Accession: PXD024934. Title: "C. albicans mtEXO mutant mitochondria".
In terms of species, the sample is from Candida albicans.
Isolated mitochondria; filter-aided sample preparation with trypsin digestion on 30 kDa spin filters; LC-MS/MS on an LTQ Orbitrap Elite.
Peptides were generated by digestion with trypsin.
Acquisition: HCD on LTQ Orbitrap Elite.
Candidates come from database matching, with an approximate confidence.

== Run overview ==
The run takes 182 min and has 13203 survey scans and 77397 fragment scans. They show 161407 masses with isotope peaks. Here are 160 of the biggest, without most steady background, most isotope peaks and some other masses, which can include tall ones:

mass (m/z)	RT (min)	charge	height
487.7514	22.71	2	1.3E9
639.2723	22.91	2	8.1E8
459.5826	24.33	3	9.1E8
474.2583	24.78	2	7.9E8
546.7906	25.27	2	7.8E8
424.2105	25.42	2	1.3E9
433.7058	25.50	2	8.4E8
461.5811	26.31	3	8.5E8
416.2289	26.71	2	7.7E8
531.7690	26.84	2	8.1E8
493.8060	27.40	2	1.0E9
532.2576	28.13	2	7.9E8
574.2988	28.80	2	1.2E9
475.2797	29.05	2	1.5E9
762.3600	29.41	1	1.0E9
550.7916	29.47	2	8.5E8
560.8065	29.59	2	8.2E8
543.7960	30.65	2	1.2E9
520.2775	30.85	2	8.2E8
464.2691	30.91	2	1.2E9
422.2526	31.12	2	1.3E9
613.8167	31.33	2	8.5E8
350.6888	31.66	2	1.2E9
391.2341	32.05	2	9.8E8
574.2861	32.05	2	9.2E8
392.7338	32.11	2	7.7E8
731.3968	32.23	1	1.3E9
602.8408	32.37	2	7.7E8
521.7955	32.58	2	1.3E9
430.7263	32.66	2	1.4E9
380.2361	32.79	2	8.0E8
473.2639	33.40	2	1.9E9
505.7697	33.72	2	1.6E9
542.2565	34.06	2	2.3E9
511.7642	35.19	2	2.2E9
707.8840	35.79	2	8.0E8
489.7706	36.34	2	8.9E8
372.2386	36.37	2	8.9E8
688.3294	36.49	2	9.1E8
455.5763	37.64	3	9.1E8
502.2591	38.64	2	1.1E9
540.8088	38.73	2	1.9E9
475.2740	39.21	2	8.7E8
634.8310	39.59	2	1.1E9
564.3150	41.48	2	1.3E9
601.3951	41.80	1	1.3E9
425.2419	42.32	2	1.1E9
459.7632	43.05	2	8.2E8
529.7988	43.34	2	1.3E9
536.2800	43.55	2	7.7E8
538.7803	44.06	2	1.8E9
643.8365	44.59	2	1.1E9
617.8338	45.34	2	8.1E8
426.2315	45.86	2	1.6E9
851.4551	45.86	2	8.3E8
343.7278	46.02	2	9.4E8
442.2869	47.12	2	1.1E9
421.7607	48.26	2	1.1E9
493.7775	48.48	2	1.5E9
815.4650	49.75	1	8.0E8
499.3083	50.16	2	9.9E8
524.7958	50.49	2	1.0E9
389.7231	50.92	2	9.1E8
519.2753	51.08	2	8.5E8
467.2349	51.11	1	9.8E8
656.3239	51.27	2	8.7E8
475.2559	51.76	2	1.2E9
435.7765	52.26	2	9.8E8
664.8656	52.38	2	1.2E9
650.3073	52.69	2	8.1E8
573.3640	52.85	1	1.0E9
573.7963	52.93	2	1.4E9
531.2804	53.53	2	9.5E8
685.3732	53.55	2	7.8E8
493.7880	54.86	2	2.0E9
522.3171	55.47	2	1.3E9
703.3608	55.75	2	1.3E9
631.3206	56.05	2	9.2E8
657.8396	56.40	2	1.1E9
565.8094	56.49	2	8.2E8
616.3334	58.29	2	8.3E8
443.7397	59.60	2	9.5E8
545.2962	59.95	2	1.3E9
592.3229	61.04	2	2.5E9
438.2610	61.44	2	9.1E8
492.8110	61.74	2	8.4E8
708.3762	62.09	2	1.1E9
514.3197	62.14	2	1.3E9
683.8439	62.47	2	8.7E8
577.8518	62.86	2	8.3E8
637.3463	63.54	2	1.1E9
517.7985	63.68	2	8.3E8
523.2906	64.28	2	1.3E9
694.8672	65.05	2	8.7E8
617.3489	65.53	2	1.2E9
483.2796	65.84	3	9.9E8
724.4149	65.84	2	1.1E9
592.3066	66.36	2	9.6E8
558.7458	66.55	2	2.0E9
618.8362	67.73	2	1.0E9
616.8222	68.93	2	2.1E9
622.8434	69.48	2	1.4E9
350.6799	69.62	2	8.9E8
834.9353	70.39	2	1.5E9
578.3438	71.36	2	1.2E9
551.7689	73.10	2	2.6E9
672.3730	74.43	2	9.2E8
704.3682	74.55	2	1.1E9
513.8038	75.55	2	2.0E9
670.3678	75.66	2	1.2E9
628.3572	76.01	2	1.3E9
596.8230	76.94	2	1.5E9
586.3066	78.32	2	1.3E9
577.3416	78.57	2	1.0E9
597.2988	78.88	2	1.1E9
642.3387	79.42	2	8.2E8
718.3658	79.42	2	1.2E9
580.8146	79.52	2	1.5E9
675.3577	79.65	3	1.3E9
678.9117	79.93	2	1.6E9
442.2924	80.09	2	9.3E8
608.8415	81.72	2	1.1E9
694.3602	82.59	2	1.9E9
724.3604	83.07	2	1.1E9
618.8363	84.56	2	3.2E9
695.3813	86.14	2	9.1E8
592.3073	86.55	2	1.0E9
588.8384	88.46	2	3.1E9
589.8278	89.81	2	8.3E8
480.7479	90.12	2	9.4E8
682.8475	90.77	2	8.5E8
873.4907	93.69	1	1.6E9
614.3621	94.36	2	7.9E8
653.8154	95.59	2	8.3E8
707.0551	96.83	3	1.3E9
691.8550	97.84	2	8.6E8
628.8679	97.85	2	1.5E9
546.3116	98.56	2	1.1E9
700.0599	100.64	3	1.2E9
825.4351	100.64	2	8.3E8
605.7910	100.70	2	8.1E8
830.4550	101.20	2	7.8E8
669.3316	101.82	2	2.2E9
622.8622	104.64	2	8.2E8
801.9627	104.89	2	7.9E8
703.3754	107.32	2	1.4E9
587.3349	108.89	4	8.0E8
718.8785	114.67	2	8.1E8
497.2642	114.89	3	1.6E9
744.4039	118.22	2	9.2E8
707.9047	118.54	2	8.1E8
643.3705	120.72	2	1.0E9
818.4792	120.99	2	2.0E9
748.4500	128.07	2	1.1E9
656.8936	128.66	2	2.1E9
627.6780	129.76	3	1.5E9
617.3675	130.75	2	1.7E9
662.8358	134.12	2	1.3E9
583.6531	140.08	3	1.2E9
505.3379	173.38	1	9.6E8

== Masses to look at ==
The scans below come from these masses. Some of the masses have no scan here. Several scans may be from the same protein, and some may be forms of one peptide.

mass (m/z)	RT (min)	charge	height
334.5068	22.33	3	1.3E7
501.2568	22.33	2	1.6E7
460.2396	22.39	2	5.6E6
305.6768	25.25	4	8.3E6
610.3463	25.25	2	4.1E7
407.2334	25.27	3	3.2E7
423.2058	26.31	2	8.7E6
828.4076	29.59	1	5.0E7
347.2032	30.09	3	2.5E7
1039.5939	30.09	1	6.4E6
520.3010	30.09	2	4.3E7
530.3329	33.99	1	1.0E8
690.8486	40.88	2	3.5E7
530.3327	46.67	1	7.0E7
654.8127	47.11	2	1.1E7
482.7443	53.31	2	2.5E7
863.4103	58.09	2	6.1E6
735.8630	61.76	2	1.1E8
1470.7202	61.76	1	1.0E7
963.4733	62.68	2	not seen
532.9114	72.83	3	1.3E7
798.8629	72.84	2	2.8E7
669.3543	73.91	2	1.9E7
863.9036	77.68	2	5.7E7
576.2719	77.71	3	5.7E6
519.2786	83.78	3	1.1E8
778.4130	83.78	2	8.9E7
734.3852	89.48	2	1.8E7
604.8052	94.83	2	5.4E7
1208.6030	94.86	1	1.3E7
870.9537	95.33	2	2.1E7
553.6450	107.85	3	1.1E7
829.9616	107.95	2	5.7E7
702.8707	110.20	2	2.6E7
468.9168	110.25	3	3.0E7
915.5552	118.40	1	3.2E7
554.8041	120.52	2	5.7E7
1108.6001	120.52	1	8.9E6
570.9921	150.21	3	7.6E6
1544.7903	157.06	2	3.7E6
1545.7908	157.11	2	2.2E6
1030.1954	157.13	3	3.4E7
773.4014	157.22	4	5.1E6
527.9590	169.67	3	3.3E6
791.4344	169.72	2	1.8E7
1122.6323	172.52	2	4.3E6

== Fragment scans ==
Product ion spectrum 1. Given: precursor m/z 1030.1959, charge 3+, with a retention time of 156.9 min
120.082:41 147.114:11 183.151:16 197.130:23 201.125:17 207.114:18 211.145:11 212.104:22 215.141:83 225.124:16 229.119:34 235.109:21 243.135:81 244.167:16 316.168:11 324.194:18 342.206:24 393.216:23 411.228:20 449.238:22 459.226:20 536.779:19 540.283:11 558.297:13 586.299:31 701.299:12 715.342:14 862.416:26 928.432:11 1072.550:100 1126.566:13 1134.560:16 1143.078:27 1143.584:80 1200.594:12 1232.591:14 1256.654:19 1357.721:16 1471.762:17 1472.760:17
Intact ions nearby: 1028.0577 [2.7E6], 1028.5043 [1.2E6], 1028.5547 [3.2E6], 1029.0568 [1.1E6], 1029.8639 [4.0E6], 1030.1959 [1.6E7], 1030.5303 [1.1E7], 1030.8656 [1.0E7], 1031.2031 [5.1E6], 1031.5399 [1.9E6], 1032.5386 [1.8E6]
Hits:
- ELVSFLNPNFNNNLNTLAPIFEHSQSK as its M+1 isotope (confidence 0.70)
- ELVSFLN[+0.9840]PNFNNNLNTLAPIFEHSQSK (confidence 0.25)
From: Mitochondrial aspartate-glutamate transporter AGC1 (AGC1, Q5AL11)
Matched peaks for the first candidate:
m/z 120.082: immonium F
m/z 147.114: y1
m/z 183.151: int(PI-28)
m/z 207.114: int(SF-28)
m/z 211.145: int(PI)
m/z 212.104: int(NP)
m/z 215.141: a2
m/z 225.124: y4^2
m/z 235.109: int(SF)
m/z 243.135: b2
m/z 324.194: b3-18
m/z 342.206: b3
m/z 411.228: b4-18
m/z 449.238: y4
m/z 536.779: y9^2
m/z 558.297: b5-18
m/z 586.299: y5
m/z 715.342: y6
m/z 862.416: y7
m/z 1072.550: y9
m/z 1126.566: y10-17
m/z 1134.560: y20-17^2
m/z 1143.078: y20^2
m/z 1143.584: y10
m/z 1357.721: y12
m/z 1471.762: y13
m/z 1472.760: y13 M+1

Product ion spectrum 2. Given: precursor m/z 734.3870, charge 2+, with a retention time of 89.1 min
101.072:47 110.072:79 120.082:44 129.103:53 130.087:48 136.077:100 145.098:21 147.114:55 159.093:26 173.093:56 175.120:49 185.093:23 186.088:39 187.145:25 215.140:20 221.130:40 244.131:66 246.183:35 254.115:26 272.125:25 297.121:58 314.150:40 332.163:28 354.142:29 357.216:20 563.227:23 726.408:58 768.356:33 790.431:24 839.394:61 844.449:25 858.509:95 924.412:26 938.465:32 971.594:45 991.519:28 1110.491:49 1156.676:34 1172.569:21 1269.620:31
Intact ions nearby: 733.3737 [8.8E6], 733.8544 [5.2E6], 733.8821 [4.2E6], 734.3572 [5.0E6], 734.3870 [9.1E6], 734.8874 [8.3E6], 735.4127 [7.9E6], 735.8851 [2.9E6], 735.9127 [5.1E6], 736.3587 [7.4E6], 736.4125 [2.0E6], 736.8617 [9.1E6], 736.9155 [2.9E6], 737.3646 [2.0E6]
Hits:
- ITYSQC[+57.0215]IDILNK (confidence 0.60)
From: Mitochondrial aspartate-glutamate transporter AGC1 (AGC1, Q5AL11), if the peptide is right
Matched peaks:
m/z 101.072: immonium Q
m/z 129.103: y1-18
m/z 130.087: y1-17
m/z 136.077: immonium Y
m/z 147.114: y1
m/z 187.145: a2
m/z 215.140: b2
m/z 244.131: y2-17
m/z 357.216: y3-17

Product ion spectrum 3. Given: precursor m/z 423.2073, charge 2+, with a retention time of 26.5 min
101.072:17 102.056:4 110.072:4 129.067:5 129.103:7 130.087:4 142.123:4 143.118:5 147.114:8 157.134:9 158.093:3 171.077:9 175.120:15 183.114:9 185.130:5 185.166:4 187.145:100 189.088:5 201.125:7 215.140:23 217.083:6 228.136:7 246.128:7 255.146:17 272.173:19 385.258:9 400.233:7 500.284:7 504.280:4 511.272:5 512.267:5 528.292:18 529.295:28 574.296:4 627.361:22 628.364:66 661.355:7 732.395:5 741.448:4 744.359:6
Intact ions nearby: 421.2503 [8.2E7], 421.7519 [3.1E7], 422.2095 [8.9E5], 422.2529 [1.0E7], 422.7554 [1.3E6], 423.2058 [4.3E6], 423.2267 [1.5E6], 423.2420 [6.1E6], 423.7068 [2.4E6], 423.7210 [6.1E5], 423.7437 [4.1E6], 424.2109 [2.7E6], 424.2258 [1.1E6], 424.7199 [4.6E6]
Hits:
- TDEDIPR (confidence 0.99)
From: Mitochondrial aspartate-glutamate transporter AGC1 (AGC1, Q5AL11)
Matched peaks:
m/z 102.056: immonium E
m/z 158.093: y1-17
m/z 175.120: y1
m/z 189.088: a2
m/z 217.083: b2
m/z 255.146: y2-17
m/z 272.173: y2
m/z 385.258: y3
m/z 500.284: y4
m/z 744.359: y6

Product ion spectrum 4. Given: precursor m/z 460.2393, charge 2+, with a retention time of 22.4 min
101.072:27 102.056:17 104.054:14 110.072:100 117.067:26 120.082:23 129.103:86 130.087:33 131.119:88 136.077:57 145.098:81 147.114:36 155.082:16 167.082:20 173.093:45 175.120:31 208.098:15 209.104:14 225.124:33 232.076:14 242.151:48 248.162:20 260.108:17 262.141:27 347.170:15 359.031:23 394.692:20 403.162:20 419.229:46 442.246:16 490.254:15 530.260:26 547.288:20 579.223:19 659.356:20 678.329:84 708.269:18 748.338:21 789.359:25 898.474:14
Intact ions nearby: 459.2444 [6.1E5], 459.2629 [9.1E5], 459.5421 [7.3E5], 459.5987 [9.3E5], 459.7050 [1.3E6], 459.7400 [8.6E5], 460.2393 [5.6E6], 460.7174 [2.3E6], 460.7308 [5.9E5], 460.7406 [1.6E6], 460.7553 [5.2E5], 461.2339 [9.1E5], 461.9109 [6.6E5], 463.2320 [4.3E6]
Hits:
- LQMQGNTK (confidence 0.99)
From: Mitochondrial aspartate-glutamate transporter AGC1 (AGC1, Q5AL11)
Matched peaks:
m/z 101.072: immonium Q
m/z 104.054: immonium M
m/z 129.103: y1-18
m/z 130.087: y1-17
m/z 147.114: y1
m/z 225.124: b2-17
m/z 242.151: b2
m/z 248.162: y2
m/z 394.692: y7-18^2
m/z 419.229: y4
m/z 530.260: y5-17
m/z 547.288: y5
m/z 678.329: y6
m/z 789.359: y7-17

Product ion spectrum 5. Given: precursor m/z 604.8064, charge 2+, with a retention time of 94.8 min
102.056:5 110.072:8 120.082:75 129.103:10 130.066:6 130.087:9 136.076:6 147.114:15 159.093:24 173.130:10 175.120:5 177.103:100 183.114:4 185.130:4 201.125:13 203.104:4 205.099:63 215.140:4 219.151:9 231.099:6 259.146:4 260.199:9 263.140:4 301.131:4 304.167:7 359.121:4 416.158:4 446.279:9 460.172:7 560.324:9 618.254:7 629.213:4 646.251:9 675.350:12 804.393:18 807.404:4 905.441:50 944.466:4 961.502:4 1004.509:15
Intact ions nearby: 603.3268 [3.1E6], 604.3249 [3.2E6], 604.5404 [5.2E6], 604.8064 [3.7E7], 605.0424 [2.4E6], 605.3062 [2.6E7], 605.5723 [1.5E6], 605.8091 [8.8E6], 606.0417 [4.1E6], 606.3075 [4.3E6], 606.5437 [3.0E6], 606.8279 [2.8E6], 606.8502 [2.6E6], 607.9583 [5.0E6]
Hits:
- GFVTEDNWLK (confidence 0.99)
From: Mitochondrial aspartate-glutamate transporter AGC1 (AGC1, Q5AL11)
Matched peaks:
m/z 102.056: immonium E
m/z 120.082: immonium F
m/z 129.103: y1-18
m/z 130.087: y1-17
m/z 147.114: y1
m/z 159.093: immonium W
m/z 173.130: int(VT-28)
m/z 177.103: a2
m/z 183.114: int(VT-18)
m/z 201.125: int(VT)
m/z 203.104: int(TE-28)
m/z 205.099: b2
m/z 231.099: int(TE)
m/z 260.199: y2
m/z 301.131: int(NW)
m/z 304.167: b3
m/z 359.121: int(EDN)
m/z 416.158: int(DNW)
m/z 446.279: y3
m/z 460.172: int(TEDN)
m/z 560.324: y4
m/z 675.350: y5
m/z 804.393: y6
m/z 905.441: y7
m/z 1004.509: y8

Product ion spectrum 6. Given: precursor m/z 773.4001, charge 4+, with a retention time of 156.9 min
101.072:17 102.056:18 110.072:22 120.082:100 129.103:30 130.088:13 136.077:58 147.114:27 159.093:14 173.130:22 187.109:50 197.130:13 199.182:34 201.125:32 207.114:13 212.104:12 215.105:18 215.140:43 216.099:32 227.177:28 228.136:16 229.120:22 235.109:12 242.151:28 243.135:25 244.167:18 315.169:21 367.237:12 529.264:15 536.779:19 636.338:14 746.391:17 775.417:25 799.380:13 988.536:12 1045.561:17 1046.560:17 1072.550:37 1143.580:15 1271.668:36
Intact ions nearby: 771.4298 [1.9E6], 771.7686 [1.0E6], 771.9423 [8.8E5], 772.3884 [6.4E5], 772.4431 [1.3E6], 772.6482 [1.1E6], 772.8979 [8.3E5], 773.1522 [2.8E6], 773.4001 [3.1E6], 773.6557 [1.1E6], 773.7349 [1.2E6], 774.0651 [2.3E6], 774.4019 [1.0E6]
Hits:
- ELVSFLNPNFNNNLNTLAPIFEHSQSK as its M+3 isotope (confidence 0.50)
From: Mitochondrial aspartate-glutamate transporter AGC1 (AGC1, Q5AL11), if the peptide is right
Matched peaks:
m/z 101.072: immonium Q
m/z 102.056: a1
m/z 110.072: immonium H
m/z 120.082: immonium F
m/z 129.103: y1-18
m/z 130.088: y1-17
m/z 147.114: y1
m/z 215.140: a2
m/z 243.135: b2
m/z 536.779: y9^2
m/z 1072.550: y9
m/z 1143.580: y10

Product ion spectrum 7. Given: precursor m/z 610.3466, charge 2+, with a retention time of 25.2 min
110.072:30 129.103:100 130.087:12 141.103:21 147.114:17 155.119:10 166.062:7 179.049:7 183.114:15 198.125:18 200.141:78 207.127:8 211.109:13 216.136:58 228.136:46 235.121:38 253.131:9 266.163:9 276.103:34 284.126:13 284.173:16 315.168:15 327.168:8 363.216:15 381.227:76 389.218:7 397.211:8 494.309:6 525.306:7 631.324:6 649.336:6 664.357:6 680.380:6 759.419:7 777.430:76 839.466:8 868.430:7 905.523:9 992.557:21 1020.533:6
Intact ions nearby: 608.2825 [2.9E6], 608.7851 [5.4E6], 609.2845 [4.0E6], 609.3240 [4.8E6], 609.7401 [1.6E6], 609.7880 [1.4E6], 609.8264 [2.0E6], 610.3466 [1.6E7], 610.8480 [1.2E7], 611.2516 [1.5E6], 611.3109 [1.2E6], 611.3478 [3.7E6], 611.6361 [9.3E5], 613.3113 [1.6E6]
Hits:
- NLSKPGEIPHK (confidence 0.99)
From: Mitochondrial aspartate-glutamate transporter AGC1 (AGC1, Q5AL11)
Matched peaks:
m/z 110.072: immonium H
m/z 129.103: y1-18
m/z 130.087: y1-17
m/z 147.114: y1
m/z 198.125: int(SK-18)
m/z 200.141: a2
m/z 207.127: int(PH-28)
m/z 211.109: b2-17
m/z 216.136: int(SK)
m/z 228.136: b2
m/z 235.121: int(PH)
m/z 266.163: y2-18
m/z 284.126: int(PGE)
m/z 284.173: y2
m/z 315.168: b3
m/z 363.216: y3-18
m/z 381.227: y3
m/z 389.218: y7^2
m/z 397.211: int(PGEI)
m/z 494.309: y4
m/z 631.324: int(PGEIPH)
m/z 680.380: y6
m/z 759.419: y7-18
m/z 777.430: y7
m/z 839.466: b8
m/z 905.523: y8
m/z 992.557: y9

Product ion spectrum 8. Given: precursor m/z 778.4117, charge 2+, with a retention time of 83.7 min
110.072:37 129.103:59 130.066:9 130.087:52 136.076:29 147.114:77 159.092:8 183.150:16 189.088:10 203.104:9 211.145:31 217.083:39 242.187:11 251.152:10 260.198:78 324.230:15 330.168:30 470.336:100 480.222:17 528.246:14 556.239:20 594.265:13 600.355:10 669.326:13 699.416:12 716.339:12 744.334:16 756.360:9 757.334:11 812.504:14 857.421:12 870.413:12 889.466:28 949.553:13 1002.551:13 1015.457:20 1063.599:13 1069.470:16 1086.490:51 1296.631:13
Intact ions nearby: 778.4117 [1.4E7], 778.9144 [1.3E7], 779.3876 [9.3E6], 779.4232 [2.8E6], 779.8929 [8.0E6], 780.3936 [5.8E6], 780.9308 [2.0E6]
Hits:
- TDLYNHLNDPLLK (confidence 0.99)
From: Mitochondrial aspartate-glutamate transporter AGC1 (AGC1, Q5AL11)
Matched peaks:
m/z 110.072: immonium H
m/z 129.103: y1-18
m/z 130.087: y1-17
m/z 136.076: immonium Y
m/z 147.114: y1
m/z 183.150: int(PL-28)
m/z 189.088: a2
m/z 211.145: int(PL)
m/z 217.083: b2
m/z 242.187: y2-18
m/z 251.152: int(HL)
m/z 260.198: y2
m/z 324.230: int(PLL)
m/z 330.168: b3
m/z 470.336: y4
m/z 480.222: int(HLND)
m/z 716.339: a6
m/z 744.334: b6
m/z 857.421: b7
m/z 949.553: y8
m/z 1063.599: y9
m/z 1069.470: b9-17
m/z 1086.490: b9
m/z 1296.631: b11

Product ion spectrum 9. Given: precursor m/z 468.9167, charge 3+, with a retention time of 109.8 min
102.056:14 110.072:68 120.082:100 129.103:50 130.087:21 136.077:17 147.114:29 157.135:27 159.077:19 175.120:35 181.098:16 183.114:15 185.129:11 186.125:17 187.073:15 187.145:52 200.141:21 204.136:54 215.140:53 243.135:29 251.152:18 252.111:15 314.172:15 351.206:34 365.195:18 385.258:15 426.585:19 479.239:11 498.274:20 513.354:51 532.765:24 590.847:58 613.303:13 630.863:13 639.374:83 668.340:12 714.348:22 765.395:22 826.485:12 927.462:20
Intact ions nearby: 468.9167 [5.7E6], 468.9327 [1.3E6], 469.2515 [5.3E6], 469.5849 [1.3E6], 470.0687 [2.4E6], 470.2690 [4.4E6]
Hits:
- INLHNVTDFFGK (confidence 0.99)
From: Mitochondrial aspartate-glutamate transporter AGC1 (AGC1, Q5AL11)
Matched peaks:
m/z 110.072: immonium H
m/z 120.082: immonium F
m/z 129.103: y1-18
m/z 130.087: y1-17
m/z 147.114: y1
m/z 186.125: y2-18
m/z 200.141: a2
m/z 204.136: y2
m/z 351.206: y3
m/z 365.195: int(NLH)
m/z 479.239: int(NLHN)
m/z 498.274: y4
m/z 532.765: y9^2
m/z 613.303: y5
m/z 714.348: y6
m/z 927.462: y8

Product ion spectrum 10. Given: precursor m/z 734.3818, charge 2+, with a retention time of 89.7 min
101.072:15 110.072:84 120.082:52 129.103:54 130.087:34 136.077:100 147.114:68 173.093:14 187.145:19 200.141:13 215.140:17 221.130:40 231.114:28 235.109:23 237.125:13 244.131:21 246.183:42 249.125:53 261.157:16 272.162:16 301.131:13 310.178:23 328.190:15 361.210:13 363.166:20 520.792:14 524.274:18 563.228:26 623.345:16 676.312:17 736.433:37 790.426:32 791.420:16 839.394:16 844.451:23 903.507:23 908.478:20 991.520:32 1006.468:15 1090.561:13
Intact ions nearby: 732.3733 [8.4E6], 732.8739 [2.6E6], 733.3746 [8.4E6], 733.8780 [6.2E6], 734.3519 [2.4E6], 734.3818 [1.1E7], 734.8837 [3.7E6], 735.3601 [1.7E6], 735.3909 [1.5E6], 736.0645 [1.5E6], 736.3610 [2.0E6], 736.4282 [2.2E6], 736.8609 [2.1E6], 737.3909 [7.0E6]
Hits:
- ITYSQC[+57.0215]IDILNK (confidence 0.90)
From: Mitochondrial aspartate-glutamate transporter AGC1 (AGC1, Q5AL11)
Matched peaks:
m/z 101.072: immonium Q
m/z 129.103: y1-18
m/z 130.087: y1-17
m/z 136.077: immonium Y
m/z 147.114: y1
m/z 187.145: a2
m/z 215.140: b2
m/z 244.131: y2-17
m/z 261.157: y2
m/z 1090.561: y9
Further peaks fit a co-eluting peptide: DFYHLSTAAVDVK (2+, m/z 733.38): y2 246.183, y3 361.210, b4 563.228, b5 676.312, y8 790.426, b9 1006.468

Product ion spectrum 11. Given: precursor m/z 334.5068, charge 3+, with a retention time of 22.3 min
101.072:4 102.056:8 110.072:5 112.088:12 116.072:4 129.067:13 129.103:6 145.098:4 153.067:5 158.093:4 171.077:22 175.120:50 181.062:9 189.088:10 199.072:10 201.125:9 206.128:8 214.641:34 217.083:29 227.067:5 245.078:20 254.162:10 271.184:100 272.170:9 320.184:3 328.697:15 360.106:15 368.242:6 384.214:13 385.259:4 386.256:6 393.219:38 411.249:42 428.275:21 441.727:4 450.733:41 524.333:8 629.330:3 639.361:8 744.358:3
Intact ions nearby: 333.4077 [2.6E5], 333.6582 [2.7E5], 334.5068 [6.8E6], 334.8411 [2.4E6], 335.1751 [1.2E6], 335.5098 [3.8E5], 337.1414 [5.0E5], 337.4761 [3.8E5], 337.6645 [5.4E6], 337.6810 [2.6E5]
Against scan 3, the neutral mass is about 156.10 Da heavier. The peaks in common include that scan's b2 and y1. Moved by the same mass: that scan's y2 to 428.275 (y3 here).
Hits:
- TDEDIPRR (confidence 0.99)
From: Mitochondrial aspartate-glutamate transporter AGC1 (AGC1, Q5AL11)
Matched peaks:
m/z 102.056: immonium E
m/z 112.088: immonium R-17
m/z 158.093: y1-17
m/z 175.120: y1
m/z 189.088: a2
m/z 199.072: b2-18
m/z 206.128: y3-17^2
m/z 214.641: y3^2
m/z 217.083: b2
m/z 227.067: int(DE-18)
m/z 245.078: int(DE)
m/z 254.162: int(PR)
m/z 271.184: y4^2
m/z 320.184: y5-17^2
m/z 328.697: y5^2
m/z 360.106: int(DED)
m/z 384.214: y6-18^2
m/z 393.219: y6^2
m/z 411.249: y3-17
m/z 428.275: y3
m/z 441.727: y7-18^2
m/z 450.733: y7^2
m/z 524.333: y4-17
m/z 639.361: y5-17

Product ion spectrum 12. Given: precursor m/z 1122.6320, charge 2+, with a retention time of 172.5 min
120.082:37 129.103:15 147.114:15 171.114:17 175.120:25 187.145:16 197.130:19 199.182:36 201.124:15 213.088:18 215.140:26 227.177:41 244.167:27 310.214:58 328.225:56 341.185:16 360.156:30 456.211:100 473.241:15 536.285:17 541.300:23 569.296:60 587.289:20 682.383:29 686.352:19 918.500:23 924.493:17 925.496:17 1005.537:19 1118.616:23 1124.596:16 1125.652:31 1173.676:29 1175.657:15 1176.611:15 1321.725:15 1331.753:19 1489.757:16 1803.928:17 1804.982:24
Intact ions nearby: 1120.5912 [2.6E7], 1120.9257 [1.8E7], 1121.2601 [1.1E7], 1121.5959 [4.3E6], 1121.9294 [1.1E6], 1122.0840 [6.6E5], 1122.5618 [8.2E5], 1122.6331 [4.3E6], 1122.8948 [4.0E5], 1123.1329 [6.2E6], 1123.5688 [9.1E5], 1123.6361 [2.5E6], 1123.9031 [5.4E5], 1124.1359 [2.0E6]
Hits:
- IITLPDFINVLSPFTTDIPK (confidence 0.90)
From: Mitochondrial aspartate-glutamate transporter AGC1 (AGC1, Q5AL11)
Matched peaks:
m/z 120.082: immonium F
m/z 129.103: y1-18
m/z 147.114: y1
m/z 199.182: a2
m/z 227.177: b2
m/z 244.167: y2
m/z 310.214: b3-18
m/z 328.225: b3
m/z 360.156: int(PDF)
m/z 473.241: int(LPDF)
m/z 587.289: int(PDFIN)
m/z 686.352: int(PDFINV)
m/z 918.500: y8
m/z 1005.537: y9
m/z 1118.616: y10

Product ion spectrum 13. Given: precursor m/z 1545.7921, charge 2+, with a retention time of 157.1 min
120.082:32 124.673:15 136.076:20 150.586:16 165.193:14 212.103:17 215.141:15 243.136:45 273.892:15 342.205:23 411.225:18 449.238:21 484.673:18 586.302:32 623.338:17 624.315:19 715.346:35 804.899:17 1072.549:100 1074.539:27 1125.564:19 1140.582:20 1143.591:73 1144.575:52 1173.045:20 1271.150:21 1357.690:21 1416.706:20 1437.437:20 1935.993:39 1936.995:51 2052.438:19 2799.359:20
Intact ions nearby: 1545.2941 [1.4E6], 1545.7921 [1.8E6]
Hits:
- ELVSFLNPNFNNNLNTLAPIFEHSQSK as its M+3 isotope (confidence 0.75)
From: Mitochondrial aspartate-glutamate transporter AGC1 (AGC1, Q5AL11), if the peptide is right
Matched peaks:
m/z 120.082: immonium F
m/z 212.103: int(NP)
m/z 215.141: a2
m/z 243.136: b2
m/z 342.205: b3
m/z 411.225: b4-18
m/z 449.238: y4
m/z 586.302: y5
m/z 624.315: int(PIFEH)
m/z 715.346: y6
m/z 1072.549: y9
m/z 1125.564: y10-18
m/z 1143.591: y10
m/z 1144.575: b10-17

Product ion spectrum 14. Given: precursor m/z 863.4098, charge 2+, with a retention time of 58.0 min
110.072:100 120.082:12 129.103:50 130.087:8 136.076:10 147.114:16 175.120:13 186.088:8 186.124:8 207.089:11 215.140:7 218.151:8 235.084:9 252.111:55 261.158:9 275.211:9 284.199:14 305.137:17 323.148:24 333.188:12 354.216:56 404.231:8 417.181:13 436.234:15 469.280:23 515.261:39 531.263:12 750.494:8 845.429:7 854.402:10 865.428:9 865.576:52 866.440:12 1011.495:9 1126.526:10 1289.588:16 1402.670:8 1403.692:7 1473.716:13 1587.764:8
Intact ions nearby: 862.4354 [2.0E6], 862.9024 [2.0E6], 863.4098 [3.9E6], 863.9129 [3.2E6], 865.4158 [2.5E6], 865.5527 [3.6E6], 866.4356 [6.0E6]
Hits:
- HNALYDNSLDC[+57.0215]FKK as its M+1 isotope (confidence 0.99)
From: Mitochondrial aspartate-glutamate transporter AGC1 (AGC1, Q5AL11)
Matched peaks:
m/z 110.072: immonium H
m/z 120.082: immonium F
m/z 129.103: y1-18
m/z 130.087: y1-17
m/z 136.076: immonium Y
m/z 147.114: y1
m/z 186.088: int(NA)
m/z 235.084: b2-17
m/z 252.111: b2
m/z 275.211: y2
m/z 305.137: b3-18
m/z 323.148: b3
m/z 436.234: b4
m/z 854.402: prec-17^2
m/z 1011.495: y8
m/z 1126.526: y9
m/z 1289.588: y10
m/z 1402.670: y11
m/z 1473.716: y12
m/z 1587.764: y13

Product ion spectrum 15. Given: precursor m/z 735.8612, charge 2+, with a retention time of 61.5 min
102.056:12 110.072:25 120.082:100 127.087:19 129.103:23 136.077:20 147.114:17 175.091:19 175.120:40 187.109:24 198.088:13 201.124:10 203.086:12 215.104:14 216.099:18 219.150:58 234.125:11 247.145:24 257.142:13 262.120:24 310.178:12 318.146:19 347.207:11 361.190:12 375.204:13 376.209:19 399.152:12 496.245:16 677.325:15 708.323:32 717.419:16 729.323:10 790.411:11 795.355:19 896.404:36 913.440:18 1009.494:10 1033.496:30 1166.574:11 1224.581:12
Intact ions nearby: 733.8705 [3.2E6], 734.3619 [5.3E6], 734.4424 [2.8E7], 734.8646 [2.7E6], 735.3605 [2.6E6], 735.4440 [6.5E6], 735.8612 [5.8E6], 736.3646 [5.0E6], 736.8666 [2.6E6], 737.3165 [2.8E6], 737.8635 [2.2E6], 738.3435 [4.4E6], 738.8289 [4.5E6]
Hits:
- FVNTLTSPDGEYK (confidence 0.99)
From: Mitochondrial aspartate-glutamate transporter AGC1 (AGC1, Q5AL11)
Matched peaks:
m/z 102.056: immonium E
m/z 120.082: immonium F
m/z 129.103: y1-18
m/z 136.077: immonium Y
m/z 147.114: y1
m/z 198.088: int(NT-18)
m/z 216.099: int(NT)
m/z 219.150: a2
m/z 247.145: b2
m/z 310.178: y2
m/z 361.190: b3
m/z 399.152: int(PDGE)
m/z 496.245: y4
m/z 708.323: y6
m/z 795.355: y7
m/z 896.404: y8
m/z 1009.494: y9
m/z 1224.581: y11

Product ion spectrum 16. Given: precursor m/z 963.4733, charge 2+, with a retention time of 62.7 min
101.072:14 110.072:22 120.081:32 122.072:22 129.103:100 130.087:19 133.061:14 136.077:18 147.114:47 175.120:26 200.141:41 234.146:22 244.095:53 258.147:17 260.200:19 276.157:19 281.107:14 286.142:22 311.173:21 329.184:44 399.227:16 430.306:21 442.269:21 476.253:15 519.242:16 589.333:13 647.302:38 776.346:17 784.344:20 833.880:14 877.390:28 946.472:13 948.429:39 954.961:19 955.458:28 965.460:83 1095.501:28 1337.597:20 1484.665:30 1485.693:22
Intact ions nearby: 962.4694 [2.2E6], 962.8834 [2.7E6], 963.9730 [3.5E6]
Hits:
- AKEIFNQFATEGANEEK (confidence 0.99)
From: Mitochondrial aspartate-glutamate transporter AGC1 (AGC1, Q5AL11)
Matched peaks:
m/z 101.072: immonium Q
m/z 120.081: immonium F
m/z 129.103: y1-18
m/z 130.087: y1-17
m/z 147.114: y1
m/z 200.141: b2
m/z 244.095: int(NE)
m/z 258.147: y2-18
m/z 276.157: y2
m/z 311.173: b3-18
m/z 329.184: b3
m/z 442.269: b4
m/z 519.242: y4
m/z 589.333: b5
m/z 647.302: y6
m/z 776.346: y7
m/z 877.390: y8
m/z 948.429: y9
m/z 954.961: prec-17^2
m/z 955.458: prec-17^2 M+1
m/z 1095.501: y10
m/z 1337.597: y12
m/z 1484.665: y13

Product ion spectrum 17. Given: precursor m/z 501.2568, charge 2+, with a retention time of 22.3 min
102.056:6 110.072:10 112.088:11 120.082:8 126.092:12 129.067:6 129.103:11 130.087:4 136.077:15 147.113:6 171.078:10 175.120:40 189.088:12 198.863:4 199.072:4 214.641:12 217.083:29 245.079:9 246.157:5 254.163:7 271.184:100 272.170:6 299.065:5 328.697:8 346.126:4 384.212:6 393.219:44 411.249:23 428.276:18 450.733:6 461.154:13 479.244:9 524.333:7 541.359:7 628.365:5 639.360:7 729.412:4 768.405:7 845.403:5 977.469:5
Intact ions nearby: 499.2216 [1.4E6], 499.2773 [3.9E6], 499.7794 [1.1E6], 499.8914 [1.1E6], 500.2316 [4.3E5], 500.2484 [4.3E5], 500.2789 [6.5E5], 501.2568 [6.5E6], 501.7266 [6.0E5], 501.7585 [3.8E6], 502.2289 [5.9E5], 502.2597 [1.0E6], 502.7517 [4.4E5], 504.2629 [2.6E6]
The same neutral mass as scan 11, in a different charge state and at about the same time. The peaks in common include scan 11's b2, y1, y3, y4^2, y5^2, y6^2 and y7^2.
Hits:
- TDEDIPRR (confidence 0.99)
From: Mitochondrial aspartate-glutamate transporter AGC1 (AGC1, Q5AL11)
Matched peaks:
m/z 102.056: immonium E
m/z 112.088: immonium R-17
m/z 175.120: y1
m/z 189.088: a2
m/z 199.072: b2-18
m/z 217.083: b2
m/z 245.079: int(DE)
m/z 254.163: int(PR)
m/z 271.184: y4^2
m/z 328.697: y5^2
m/z 346.126: b3
m/z 384.212: y6-18^2
m/z 393.219: y6^2
m/z 411.249: y3-17
m/z 428.276: y3
m/z 450.733: y7^2
m/z 461.154: b4
m/z 524.333: y4-17
m/z 541.359: y4
m/z 639.360: y5-17
m/z 768.405: y6-17

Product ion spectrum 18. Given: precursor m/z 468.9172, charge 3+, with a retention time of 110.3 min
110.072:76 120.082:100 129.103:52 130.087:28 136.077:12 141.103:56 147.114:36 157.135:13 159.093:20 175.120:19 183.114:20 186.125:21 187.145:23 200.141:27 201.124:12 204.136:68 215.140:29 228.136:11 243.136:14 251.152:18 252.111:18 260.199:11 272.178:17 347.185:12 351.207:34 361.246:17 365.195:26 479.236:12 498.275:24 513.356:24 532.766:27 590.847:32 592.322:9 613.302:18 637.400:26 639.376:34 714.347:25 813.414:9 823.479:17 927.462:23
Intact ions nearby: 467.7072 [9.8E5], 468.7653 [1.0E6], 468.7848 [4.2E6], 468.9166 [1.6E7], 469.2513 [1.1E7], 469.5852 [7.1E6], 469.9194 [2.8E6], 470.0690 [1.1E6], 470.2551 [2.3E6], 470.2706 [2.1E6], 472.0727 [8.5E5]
Same precursor as scan 9. Recurring here: scan 9's y1, y2, y3, y4, y5, y6, y8 and y9^2.
Hits:
- INLHNVTDFFGK (confidence 0.99)
From: Mitochondrial aspartate-glutamate transporter AGC1 (AGC1, Q5AL11)
Matched peaks:
m/z 110.072: immonium H
m/z 120.082: immonium F
m/z 129.103: y1-18
m/z 130.087: y1-17
m/z 147.114: y1
m/z 183.114: int(VT-18)
m/z 186.125: y2-18
m/z 200.141: a2
m/z 201.124: int(VT)
m/z 204.136: y2
m/z 228.136: b2
m/z 251.152: int(LH)
m/z 252.111: int(HN)
m/z 351.207: y3
m/z 365.195: int(NLH)
m/z 479.236: int(NLHN)
m/z 498.275: y4
m/z 532.766: y9^2
m/z 592.322: b5
m/z 613.302: y5
m/z 714.347: y6
m/z 813.414: y7
m/z 927.462: y8

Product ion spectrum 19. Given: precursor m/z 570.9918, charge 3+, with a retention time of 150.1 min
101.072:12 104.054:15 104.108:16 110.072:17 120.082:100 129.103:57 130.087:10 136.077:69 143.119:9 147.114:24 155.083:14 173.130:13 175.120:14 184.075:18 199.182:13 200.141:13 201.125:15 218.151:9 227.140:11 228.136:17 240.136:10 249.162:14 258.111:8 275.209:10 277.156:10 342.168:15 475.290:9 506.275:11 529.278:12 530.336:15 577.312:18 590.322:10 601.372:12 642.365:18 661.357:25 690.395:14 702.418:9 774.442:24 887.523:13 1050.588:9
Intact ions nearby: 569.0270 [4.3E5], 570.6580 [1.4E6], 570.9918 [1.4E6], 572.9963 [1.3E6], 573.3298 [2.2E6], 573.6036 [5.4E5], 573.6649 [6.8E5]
Hits:
- QAFSLLYLIADAEKK as its M+1 isotope (confidence 0.99)
From: Mitochondrial aspartate-glutamate transporter AGC1 (AGC1, Q5AL11)
Matched peaks:
m/z 101.072: a1
m/z 120.082: immonium F
m/z 129.103: y1-18
m/z 130.087: y1-17
m/z 136.077: immonium Y
m/z 147.114: y1
m/z 173.130: int(SL-28)
m/z 201.125: int(SL)
m/z 249.162: int(LY-28)
m/z 258.111: int(ADA)
m/z 275.209: y2
m/z 277.156: int(LY)
m/z 475.290: y4
m/z 529.278: b5-18
m/z 590.322: y5
m/z 642.365: b6-18
m/z 661.357: y6
m/z 774.442: y7
m/z 887.523: y8
m/z 1050.588: y9

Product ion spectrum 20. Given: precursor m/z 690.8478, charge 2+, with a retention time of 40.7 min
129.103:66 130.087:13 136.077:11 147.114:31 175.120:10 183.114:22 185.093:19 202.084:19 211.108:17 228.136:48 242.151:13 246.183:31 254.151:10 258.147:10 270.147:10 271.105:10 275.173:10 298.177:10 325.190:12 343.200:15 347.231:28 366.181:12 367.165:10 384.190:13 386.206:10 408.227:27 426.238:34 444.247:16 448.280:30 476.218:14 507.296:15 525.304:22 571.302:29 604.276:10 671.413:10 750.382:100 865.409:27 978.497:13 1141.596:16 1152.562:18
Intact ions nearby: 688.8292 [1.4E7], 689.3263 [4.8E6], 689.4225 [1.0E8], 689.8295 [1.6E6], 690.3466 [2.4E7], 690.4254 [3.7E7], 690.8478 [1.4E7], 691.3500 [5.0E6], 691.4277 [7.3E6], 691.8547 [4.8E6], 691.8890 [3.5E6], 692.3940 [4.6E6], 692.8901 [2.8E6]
Hits:
- INSSIDPSYQQK as its M+1 isotope (confidence 0.99)
From: Mitochondrial aspartate-glutamate transporter AGC1 (AGC1, Q5AL11)
Matched peaks:
m/z 129.103: y1-18
m/z 130.087: y1-17
m/z 136.077: immonium Y
m/z 147.114: y1
m/z 211.108: b2-17
m/z 228.136: b2
m/z 258.147: y2-17
m/z 275.173: y2
m/z 384.190: b4-18
m/z 386.206: y3-17
m/z 476.218: int(PSYQ)
m/z 604.276: int(PSYQQ)
m/z 750.382: y6
m/z 865.409: y7
m/z 978.497: y8
m/z 1152.562: y10

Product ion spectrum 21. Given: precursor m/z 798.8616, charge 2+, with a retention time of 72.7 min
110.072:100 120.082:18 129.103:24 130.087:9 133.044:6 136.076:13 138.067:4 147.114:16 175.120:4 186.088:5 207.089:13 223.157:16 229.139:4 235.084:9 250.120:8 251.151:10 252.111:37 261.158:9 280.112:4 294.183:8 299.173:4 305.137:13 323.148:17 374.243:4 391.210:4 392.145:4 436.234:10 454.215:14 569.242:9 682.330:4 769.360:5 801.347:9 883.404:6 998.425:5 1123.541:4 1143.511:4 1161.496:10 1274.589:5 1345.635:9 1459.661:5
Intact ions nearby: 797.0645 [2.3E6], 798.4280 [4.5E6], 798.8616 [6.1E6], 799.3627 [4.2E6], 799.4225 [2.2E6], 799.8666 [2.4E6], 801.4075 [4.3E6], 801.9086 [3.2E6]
Hits:
- HNALYDNSLDC[+57.0215]FK (confidence 0.99)
From: Mitochondrial aspartate-glutamate transporter AGC1 (AGC1, Q5AL11)
Matched peaks:
m/z 110.072: immonium H
m/z 120.082: immonium F
m/z 129.103: y1-18
m/z 130.087: y1-17
m/z 133.044: immonium C(cam)
m/z 136.076: immonium Y
m/z 147.114: y1
m/z 186.088: int(NA)
m/z 235.084: b2-17
m/z 252.111: b2
m/z 294.183: y2
m/z 299.173: int(NAL)
m/z 305.137: b3-18
m/z 323.148: b3
m/z 436.234: b4
m/z 454.215: y3
m/z 569.242: y4
m/z 682.330: y5
m/z 769.360: y6
m/z 883.404: y7
m/z 998.425: y8
m/z 1143.511: b10
m/z 1161.496: y9
m/z 1274.589: y10
m/z 1459.661: y12

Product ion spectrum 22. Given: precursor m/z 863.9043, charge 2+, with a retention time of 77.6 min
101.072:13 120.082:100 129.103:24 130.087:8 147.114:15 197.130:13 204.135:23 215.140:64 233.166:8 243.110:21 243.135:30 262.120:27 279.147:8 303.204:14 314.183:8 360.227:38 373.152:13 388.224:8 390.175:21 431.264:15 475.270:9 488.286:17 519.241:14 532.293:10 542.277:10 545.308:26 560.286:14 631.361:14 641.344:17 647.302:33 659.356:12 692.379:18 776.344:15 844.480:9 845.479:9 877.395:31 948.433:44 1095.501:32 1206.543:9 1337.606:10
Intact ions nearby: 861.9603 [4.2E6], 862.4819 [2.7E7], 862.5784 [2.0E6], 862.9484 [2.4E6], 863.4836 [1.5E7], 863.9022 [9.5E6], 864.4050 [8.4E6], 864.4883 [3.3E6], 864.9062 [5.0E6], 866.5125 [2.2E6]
Compared with scan 16, the neutral mass is about 199.14 Da lighter. Recurring here: that scan's y1, y4, y6, y7, y8, y9, y10 and y12. Moved by the same mass: that scan's b4 to 243.135 (b2 here).
Hits:
- EIFNQFATEGANEEK (confidence 0.99)
From: Mitochondrial aspartate-glutamate transporter AGC1 (AGC1, Q5AL11)
Matched peaks:
m/z 101.072: immonium Q
m/z 120.082: immonium F
m/z 129.103: y1-18
m/z 130.087: y1-17
m/z 147.114: y1
m/z 215.140: a2
m/z 243.110: int(NQ)
m/z 243.135: b2
m/z 262.120: int(FN)
m/z 519.241: y4
m/z 647.302: y6
m/z 776.344: y7
m/z 877.395: y8
m/z 948.433: y9
m/z 1095.501: y10
m/z 1206.543: y11-17
m/z 1337.606: y12

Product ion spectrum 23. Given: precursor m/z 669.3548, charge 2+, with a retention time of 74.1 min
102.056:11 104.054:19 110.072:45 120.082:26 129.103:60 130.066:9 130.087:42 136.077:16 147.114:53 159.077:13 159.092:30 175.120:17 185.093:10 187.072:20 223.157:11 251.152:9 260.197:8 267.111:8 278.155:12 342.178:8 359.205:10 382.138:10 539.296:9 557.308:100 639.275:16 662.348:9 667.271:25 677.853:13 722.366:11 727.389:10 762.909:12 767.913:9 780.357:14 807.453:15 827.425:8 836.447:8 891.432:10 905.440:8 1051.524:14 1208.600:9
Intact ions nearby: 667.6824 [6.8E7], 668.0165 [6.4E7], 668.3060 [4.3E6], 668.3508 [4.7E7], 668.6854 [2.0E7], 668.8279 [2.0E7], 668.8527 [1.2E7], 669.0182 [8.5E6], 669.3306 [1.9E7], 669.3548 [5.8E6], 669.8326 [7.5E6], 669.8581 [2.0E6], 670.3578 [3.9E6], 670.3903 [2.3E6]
Hits:
- KGFVTEDNWLK as its M+1 isotope (confidence 0.99)
From: Mitochondrial aspartate-glutamate transporter AGC1 (AGC1, Q5AL11)
Matched peaks:
m/z 102.056: immonium E
m/z 120.082: immonium F
m/z 129.103: y1-18
m/z 130.087: y1-17
m/z 147.114: y1
m/z 159.092: immonium W
m/z 260.197: y2
m/z 662.348: b6
m/z 891.432: b8
m/z 905.440: y7
m/z 1208.600: y10

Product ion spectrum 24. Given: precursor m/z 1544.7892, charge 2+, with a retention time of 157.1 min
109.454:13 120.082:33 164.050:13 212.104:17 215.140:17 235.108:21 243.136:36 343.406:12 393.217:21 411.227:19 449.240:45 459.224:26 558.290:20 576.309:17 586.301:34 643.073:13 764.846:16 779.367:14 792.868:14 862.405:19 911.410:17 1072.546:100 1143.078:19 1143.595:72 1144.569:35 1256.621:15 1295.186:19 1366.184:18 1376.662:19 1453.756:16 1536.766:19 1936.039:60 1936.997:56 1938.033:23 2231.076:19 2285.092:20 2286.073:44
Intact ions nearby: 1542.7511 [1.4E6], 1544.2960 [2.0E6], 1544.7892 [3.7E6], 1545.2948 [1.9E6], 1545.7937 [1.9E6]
Hits:
- ELVSFLNPNFNNNLNTLAPIFEHSQSK as its M+1 isotope (confidence 0.90)
From: Mitochondrial aspartate-glutamate transporter AGC1 (AGC1, Q5AL11)
Matched peaks:
m/z 120.082: immonium F
m/z 212.104: int(NP)
m/z 215.140: a2
m/z 235.108: int(SF)
m/z 243.136: b2
m/z 411.227: b4-18
m/z 449.240: y4
m/z 558.290: b5-18
m/z 576.309: b5
m/z 586.301: y5
m/z 862.405: y7
m/z 1072.546: y9
m/z 1143.078: y20^2
m/z 1143.595: y10
m/z 1144.569: b10-17
m/z 1256.621: y22^2
m/z 1453.756: y13-18

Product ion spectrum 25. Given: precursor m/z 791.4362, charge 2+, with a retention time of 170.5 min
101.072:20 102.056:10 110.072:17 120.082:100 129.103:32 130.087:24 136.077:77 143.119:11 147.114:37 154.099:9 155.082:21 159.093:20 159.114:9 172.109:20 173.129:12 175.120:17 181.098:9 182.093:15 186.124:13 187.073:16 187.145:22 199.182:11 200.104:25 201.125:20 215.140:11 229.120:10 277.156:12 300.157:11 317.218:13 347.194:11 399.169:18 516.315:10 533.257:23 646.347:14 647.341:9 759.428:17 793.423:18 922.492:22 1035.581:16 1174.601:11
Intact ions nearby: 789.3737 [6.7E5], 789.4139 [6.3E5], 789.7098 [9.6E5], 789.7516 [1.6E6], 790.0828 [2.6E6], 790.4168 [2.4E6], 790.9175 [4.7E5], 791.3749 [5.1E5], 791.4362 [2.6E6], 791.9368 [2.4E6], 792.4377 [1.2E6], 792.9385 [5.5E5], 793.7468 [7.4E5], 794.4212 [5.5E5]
Hits:
- QAFSLLYLIADAEK (confidence 0.99)
From: Mitochondrial aspartate-glutamate transporter AGC1 (AGC1, Q5AL11)
Matched peaks:
m/z 101.072: a1
m/z 102.056: immonium E
m/z 120.082: immonium F
m/z 129.103: y1-18
m/z 130.087: y1-17
m/z 136.077: immonium Y
m/z 147.114: y1
m/z 172.109: a2
m/z 173.129: int(SL-28)
m/z 182.093: b2-18
m/z 187.073: int(AD)
m/z 200.104: b2
m/z 201.125: int(SL)
m/z 277.156: int(LY)
m/z 300.157: int(IAD)
m/z 347.194: y3
m/z 533.257: y5
m/z 646.347: y6
m/z 759.428: y7
m/z 922.492: y8
m/z 1035.581: y9

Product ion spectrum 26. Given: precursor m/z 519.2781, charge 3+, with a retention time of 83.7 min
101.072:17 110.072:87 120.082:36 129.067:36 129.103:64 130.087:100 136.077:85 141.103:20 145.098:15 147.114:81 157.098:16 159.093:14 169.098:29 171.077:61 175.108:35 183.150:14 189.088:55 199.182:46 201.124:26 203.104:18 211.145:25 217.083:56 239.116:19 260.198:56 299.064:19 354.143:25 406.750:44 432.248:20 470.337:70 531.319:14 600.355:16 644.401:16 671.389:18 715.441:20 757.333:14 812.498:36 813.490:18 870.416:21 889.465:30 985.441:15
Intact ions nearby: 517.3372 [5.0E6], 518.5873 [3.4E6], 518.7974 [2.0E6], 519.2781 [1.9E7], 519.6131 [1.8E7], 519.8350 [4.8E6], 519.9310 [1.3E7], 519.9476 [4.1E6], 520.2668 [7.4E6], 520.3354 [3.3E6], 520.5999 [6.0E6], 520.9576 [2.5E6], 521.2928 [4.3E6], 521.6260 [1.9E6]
The same neutral mass as scan 8, in a different charge state and at about the same time. Recurring here: scan 8's b2, y1, y2 and y4.
Hits:
- TDLYNHLNDPLLK (confidence 0.90)
From: Mitochondrial aspartate-glutamate transporter AGC1 (AGC1, Q5AL11)
Matched peaks:
m/z 110.072: immonium H
m/z 129.103: y1-18
m/z 130.087: y1-17
m/z 136.077: immonium Y
m/z 147.114: y1
m/z 183.150: int(PL-28)
m/z 189.088: a2
m/z 211.145: int(PL)
m/z 217.083: b2
m/z 260.198: y2
m/z 406.750: y7^2
m/z 470.337: y4
m/z 812.498: y7

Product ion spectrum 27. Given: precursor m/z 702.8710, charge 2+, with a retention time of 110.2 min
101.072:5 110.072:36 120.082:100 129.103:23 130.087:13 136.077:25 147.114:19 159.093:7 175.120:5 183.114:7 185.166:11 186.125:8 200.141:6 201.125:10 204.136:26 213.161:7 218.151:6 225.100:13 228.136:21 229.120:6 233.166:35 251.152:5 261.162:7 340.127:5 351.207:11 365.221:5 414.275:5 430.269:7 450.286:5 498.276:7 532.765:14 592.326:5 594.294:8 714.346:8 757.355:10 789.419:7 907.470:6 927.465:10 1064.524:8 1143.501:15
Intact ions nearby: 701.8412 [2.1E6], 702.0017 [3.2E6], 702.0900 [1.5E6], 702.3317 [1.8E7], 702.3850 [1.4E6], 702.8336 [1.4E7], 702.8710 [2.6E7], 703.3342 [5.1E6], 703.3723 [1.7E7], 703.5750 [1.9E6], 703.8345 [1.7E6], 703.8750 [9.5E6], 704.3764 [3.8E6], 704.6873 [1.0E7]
Same neutral mass as scan 9, at another charge and at about the same time. The peaks in common include scan 9's y1, y2, y3, y4, y6, y8 and y9^2.
Hits:
- INLHNVTDFFGK (confidence 0.99)
From: Mitochondrial aspartate-glutamate transporter AGC1 (AGC1, Q5AL11)
Matched peaks:
m/z 110.072: immonium H
m/z 120.082: immonium F
m/z 129.103: y1-18
m/z 130.087: y1-17
m/z 147.114: y1
m/z 183.114: int(VT-18)
m/z 186.125: y2-18
m/z 200.141: a2
m/z 201.125: int(VT)
m/z 204.136: y2
m/z 228.136: b2
m/z 251.152: int(LH)
m/z 351.207: y3
m/z 498.276: y4
m/z 532.765: y9^2
m/z 592.326: b5
m/z 714.346: y6
m/z 907.470: b8
m/z 927.465: y8
m/z 1064.524: y9
Further peaks fit a co-eluting peptide: LFGDDVYNDFAK (2+, m/z 702.33): y2 218.151, b2 261.162, y3 365.221, y5 594.294, y6 757.355, y10 1143.501

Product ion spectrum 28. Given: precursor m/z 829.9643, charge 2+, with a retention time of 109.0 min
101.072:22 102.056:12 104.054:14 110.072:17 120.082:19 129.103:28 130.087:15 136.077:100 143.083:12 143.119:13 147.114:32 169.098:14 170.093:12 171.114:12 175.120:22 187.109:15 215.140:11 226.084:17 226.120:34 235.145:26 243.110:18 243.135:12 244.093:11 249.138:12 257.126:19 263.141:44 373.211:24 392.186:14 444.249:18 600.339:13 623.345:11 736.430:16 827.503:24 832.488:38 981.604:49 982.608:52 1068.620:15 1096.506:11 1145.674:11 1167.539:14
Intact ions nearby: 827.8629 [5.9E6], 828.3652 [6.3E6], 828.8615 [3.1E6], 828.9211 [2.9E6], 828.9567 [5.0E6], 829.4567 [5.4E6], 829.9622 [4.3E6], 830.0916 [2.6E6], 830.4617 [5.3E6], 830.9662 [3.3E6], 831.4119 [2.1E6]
Hits:
- GLYSGLGAQLVGVAPEK (confidence 0.90)
From: Mitochondrial aspartate-glutamate transporter AGC1 (AGC1, Q5AL11)
Matched peaks:
m/z 101.072: immonium Q
m/z 102.056: immonium E
m/z 129.103: y1-18
m/z 130.087: y1-17
m/z 136.077: immonium Y
m/z 143.119: a2
m/z 147.114: y1
m/z 171.114: b2
m/z 257.126: int(GAQ)
m/z 373.211: y3
m/z 444.249: y4
m/z 600.339: y6
m/z 1068.620: y11

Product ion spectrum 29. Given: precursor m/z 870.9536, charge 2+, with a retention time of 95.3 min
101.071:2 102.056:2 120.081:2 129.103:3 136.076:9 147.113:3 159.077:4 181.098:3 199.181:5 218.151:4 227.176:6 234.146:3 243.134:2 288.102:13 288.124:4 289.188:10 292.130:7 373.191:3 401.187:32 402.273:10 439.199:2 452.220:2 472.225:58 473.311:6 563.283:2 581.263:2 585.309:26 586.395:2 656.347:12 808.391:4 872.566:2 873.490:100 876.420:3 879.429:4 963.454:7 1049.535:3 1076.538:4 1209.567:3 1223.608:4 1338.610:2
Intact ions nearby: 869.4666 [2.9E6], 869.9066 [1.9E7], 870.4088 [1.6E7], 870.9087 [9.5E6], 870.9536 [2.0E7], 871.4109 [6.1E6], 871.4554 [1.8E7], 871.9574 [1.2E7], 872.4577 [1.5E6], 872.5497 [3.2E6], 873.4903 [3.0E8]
Hits:
- LLYQFLSGQQNTNSK (confidence 0.90)
From: Mitochondrial aspartate-glutamate transporter AGC1 (AGC1, Q5AL11)
Matched peaks:
m/z 101.071: immonium Q
m/z 120.081: immonium F
m/z 129.103: y1-18
m/z 136.076: immonium Y
m/z 147.113: y1
m/z 199.181: a2
m/z 227.176: b2
m/z 234.146: y2
m/z 563.283: y5
m/z 876.420: y8
m/z 963.454: y9
m/z 1076.538: y10
m/z 1223.608: y11
Further peaks fit a co-eluting peptide: TGEIEC[+57.0215]GLAGGIESMSK (2+, m/z 869.91): b2 159.077, y4 452.220, y5 581.263, y8 808.391, y9 879.429, y11 1049.535, y12 1209.567, y13 1338.610

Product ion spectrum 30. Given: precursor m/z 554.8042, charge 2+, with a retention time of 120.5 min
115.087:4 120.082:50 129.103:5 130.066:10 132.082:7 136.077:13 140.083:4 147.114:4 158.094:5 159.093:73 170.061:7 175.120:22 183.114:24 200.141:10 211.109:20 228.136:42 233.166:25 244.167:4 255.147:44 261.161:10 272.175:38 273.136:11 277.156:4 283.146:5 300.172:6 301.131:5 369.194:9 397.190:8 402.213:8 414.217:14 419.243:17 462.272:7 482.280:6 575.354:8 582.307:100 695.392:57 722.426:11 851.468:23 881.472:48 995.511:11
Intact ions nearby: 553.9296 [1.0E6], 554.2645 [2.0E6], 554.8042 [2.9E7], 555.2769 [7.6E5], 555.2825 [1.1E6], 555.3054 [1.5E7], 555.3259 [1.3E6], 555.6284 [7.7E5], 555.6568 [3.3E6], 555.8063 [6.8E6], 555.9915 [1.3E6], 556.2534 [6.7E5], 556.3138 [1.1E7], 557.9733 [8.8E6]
Hits:
- LNWIYFPR (confidence 0.99)
From: Mitochondrial aspartate-glutamate transporter AGC1 (AGC1, Q5AL11)
Matched peaks:
m/z 120.082: immonium F
m/z 136.077: immonium Y
m/z 158.094: y1-17
m/z 159.093: immonium W
m/z 175.120: y1
m/z 200.141: a2
m/z 211.109: b2-17
m/z 228.136: b2
m/z 255.147: y2-17
m/z 272.175: y2
m/z 273.136: int(NW-28)
m/z 277.156: int(IY)
m/z 283.146: y4-17^2
m/z 300.172: int(WI)
m/z 301.131: int(NW)
m/z 397.190: b3-17
m/z 402.213: y3-17
m/z 414.217: b3
m/z 419.243: y3
m/z 582.307: y4
m/z 695.392: y5
m/z 881.472: y6
m/z 995.511: y7

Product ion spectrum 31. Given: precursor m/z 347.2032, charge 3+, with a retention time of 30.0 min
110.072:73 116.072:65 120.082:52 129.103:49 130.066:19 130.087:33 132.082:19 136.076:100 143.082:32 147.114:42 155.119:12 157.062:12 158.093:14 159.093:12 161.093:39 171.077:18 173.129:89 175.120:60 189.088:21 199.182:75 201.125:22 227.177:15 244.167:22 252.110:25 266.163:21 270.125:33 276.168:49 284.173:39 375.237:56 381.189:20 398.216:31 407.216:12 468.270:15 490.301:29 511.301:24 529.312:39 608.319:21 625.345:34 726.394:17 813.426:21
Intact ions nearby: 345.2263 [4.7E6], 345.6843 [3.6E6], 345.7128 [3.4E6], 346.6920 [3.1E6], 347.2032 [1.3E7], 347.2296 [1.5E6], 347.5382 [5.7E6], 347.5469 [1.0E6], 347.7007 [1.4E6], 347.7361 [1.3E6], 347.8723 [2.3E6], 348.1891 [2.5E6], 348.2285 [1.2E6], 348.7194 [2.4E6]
Hits:
- LLSTNLNHK (confidence 0.99)
From: Mitochondrial aspartate-glutamate transporter AGC1 (AGC1, Q5AL11)
Matched peaks:
m/z 110.072: immonium H
m/z 129.103: y1-18
m/z 130.087: y1-17
m/z 147.114: y1
m/z 199.182: a2
m/z 227.177: b2
m/z 266.163: y2-18
m/z 284.173: y2
m/z 381.189: y3-17
m/z 398.216: y3
m/z 407.216: y7^2
m/z 511.301: y4
m/z 608.319: y5-17
m/z 625.345: y5
m/z 726.394: y6
m/z 813.426: y7

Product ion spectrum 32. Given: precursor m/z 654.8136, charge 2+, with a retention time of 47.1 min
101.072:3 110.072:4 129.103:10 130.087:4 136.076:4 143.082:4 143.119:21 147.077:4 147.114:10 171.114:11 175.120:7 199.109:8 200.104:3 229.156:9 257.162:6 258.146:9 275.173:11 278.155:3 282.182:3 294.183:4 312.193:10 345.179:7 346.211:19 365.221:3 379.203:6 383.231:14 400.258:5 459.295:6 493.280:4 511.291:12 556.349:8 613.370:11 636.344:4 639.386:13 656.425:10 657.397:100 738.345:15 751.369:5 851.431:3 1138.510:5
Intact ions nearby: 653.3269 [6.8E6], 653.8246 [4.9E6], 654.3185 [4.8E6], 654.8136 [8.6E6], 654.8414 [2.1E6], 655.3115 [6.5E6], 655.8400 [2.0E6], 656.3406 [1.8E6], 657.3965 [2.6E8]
Hits:
- GIGSNEDGSITMK (confidence 0.99)
From: Mitochondrial aspartate-glutamate transporter AGC1 (AGC1, Q5AL11)
Matched peaks:
m/z 129.103: y1-18
m/z 130.087: y1-17
m/z 143.119: a2
m/z 147.114: y1
m/z 171.114: b2
m/z 278.155: y2
m/z 379.203: y3
m/z 636.344: y6
m/z 751.369: y7
m/z 1138.510: y11

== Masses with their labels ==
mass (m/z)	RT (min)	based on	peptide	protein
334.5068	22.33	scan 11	TDEDIPRR	AGC1
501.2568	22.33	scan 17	TDEDIPRR	AGC1
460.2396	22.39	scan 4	LQMQGNTK	AGC1
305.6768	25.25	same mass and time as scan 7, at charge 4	NLSKPGEIPHK	AGC1
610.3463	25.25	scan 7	NLSKPGEIPHK	AGC1
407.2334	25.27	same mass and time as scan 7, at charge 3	NLSKPGEIPHK	AGC1
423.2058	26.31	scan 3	TDEDIPR	AGC1
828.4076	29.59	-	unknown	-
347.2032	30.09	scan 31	LLSTNLNHK	AGC1
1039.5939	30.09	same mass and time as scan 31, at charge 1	LLSTNLNHK	AGC1
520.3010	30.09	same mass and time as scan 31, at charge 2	LLSTNLNHK	AGC1
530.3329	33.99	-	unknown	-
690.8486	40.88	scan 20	INSSIDPSYQQK as its M+1 isotope	AGC1
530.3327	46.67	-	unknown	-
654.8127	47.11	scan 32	GIGSNEDGSITMK	AGC1
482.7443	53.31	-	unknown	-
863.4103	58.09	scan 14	HNALYDNSLDC[+57.0215]FKK as its M+1 isotope	AGC1
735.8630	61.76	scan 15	FVNTLTSPDGEYK	AGC1
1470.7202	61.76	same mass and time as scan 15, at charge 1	FVNTLTSPDGEYK	AGC1
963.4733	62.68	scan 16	AKEIFNQFATEGANEEK	AGC1
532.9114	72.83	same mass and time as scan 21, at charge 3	HNALYDNSLDC[+57.0215]FK	AGC1
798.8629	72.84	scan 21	HNALYDNSLDC[+57.0215]FK	AGC1
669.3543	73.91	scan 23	KGFVTEDNWLK as its M+1 isotope	AGC1
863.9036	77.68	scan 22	EIFNQFATEGANEEK	AGC1
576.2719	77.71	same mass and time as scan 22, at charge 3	EIFNQFATEGANEEK	AGC1
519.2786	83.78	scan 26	TDLYNHLNDPLLK	AGC1
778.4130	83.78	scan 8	TDLYNHLNDPLLK	AGC1
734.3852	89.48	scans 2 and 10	ITYSQC[+57.0215]IDILNK	AGC1
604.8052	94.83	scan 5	GFVTEDNWLK	AGC1
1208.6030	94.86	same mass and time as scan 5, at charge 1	GFVTEDNWLK	AGC1
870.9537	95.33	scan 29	LLYQFLSGQQNTNSK	AGC1
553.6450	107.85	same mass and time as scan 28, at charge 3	GLYSGLGAQLVGVAPEK	AGC1
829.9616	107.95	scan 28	GLYSGLGAQLVGVAPEK	AGC1
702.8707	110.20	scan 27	INLHNVTDFFGK	AGC1
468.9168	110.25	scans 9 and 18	INLHNVTDFFGK	AGC1
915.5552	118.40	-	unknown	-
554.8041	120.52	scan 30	LNWIYFPR	AGC1
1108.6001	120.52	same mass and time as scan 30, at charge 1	LNWIYFPR	AGC1
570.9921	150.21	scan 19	QAFSLLYLIADAEKK as its M+1 isotope	AGC1
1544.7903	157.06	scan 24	ELVSFLNPNFNNNLNTLAPIFEHSQSK as its M+1 isotope	AGC1
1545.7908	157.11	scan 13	ELVSFLNPNFNNNLNTLAPIFEHSQSK as its M+3 isotope (uncertain)	AGC1, if the peptide is right
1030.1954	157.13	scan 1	ELVSFLNPNFNNNLNTLAPIFEHSQSK as its M+1 isotope (uncertain)	AGC1
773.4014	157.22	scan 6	ELVSFLNPNFNNNLNTLAPIFEHSQSK as its M+3 isotope (uncertain)	AGC1, if the peptide is right
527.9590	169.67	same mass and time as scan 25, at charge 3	QAFSLLYLIADAEK	AGC1
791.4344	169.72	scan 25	QAFSLLYLIADAEK	AGC1
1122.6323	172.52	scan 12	IITLPDFINVLSPFTTDIPK	AGC1

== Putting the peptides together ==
- Scans 1, 3, 4, 5, 7, 8, 9, 10, 11, 12, 14, 15, 16, 17, 18, 19, 20, 21, 22, 23, 24, 25, 26, 27, 28, 29, 30, 31 and 32: 24 peptides of Mitochondrial aspartate-glutamate transporter AGC1 (AGC1, Q5AL11). These scans cover residues 10-123, 127-134, 181-189, 196-207, 251-263, 286-320, 371-384, 393-409, 421-433 and 460-478 of its 731 residues. Scans 2, 6 and 13 may belong here too.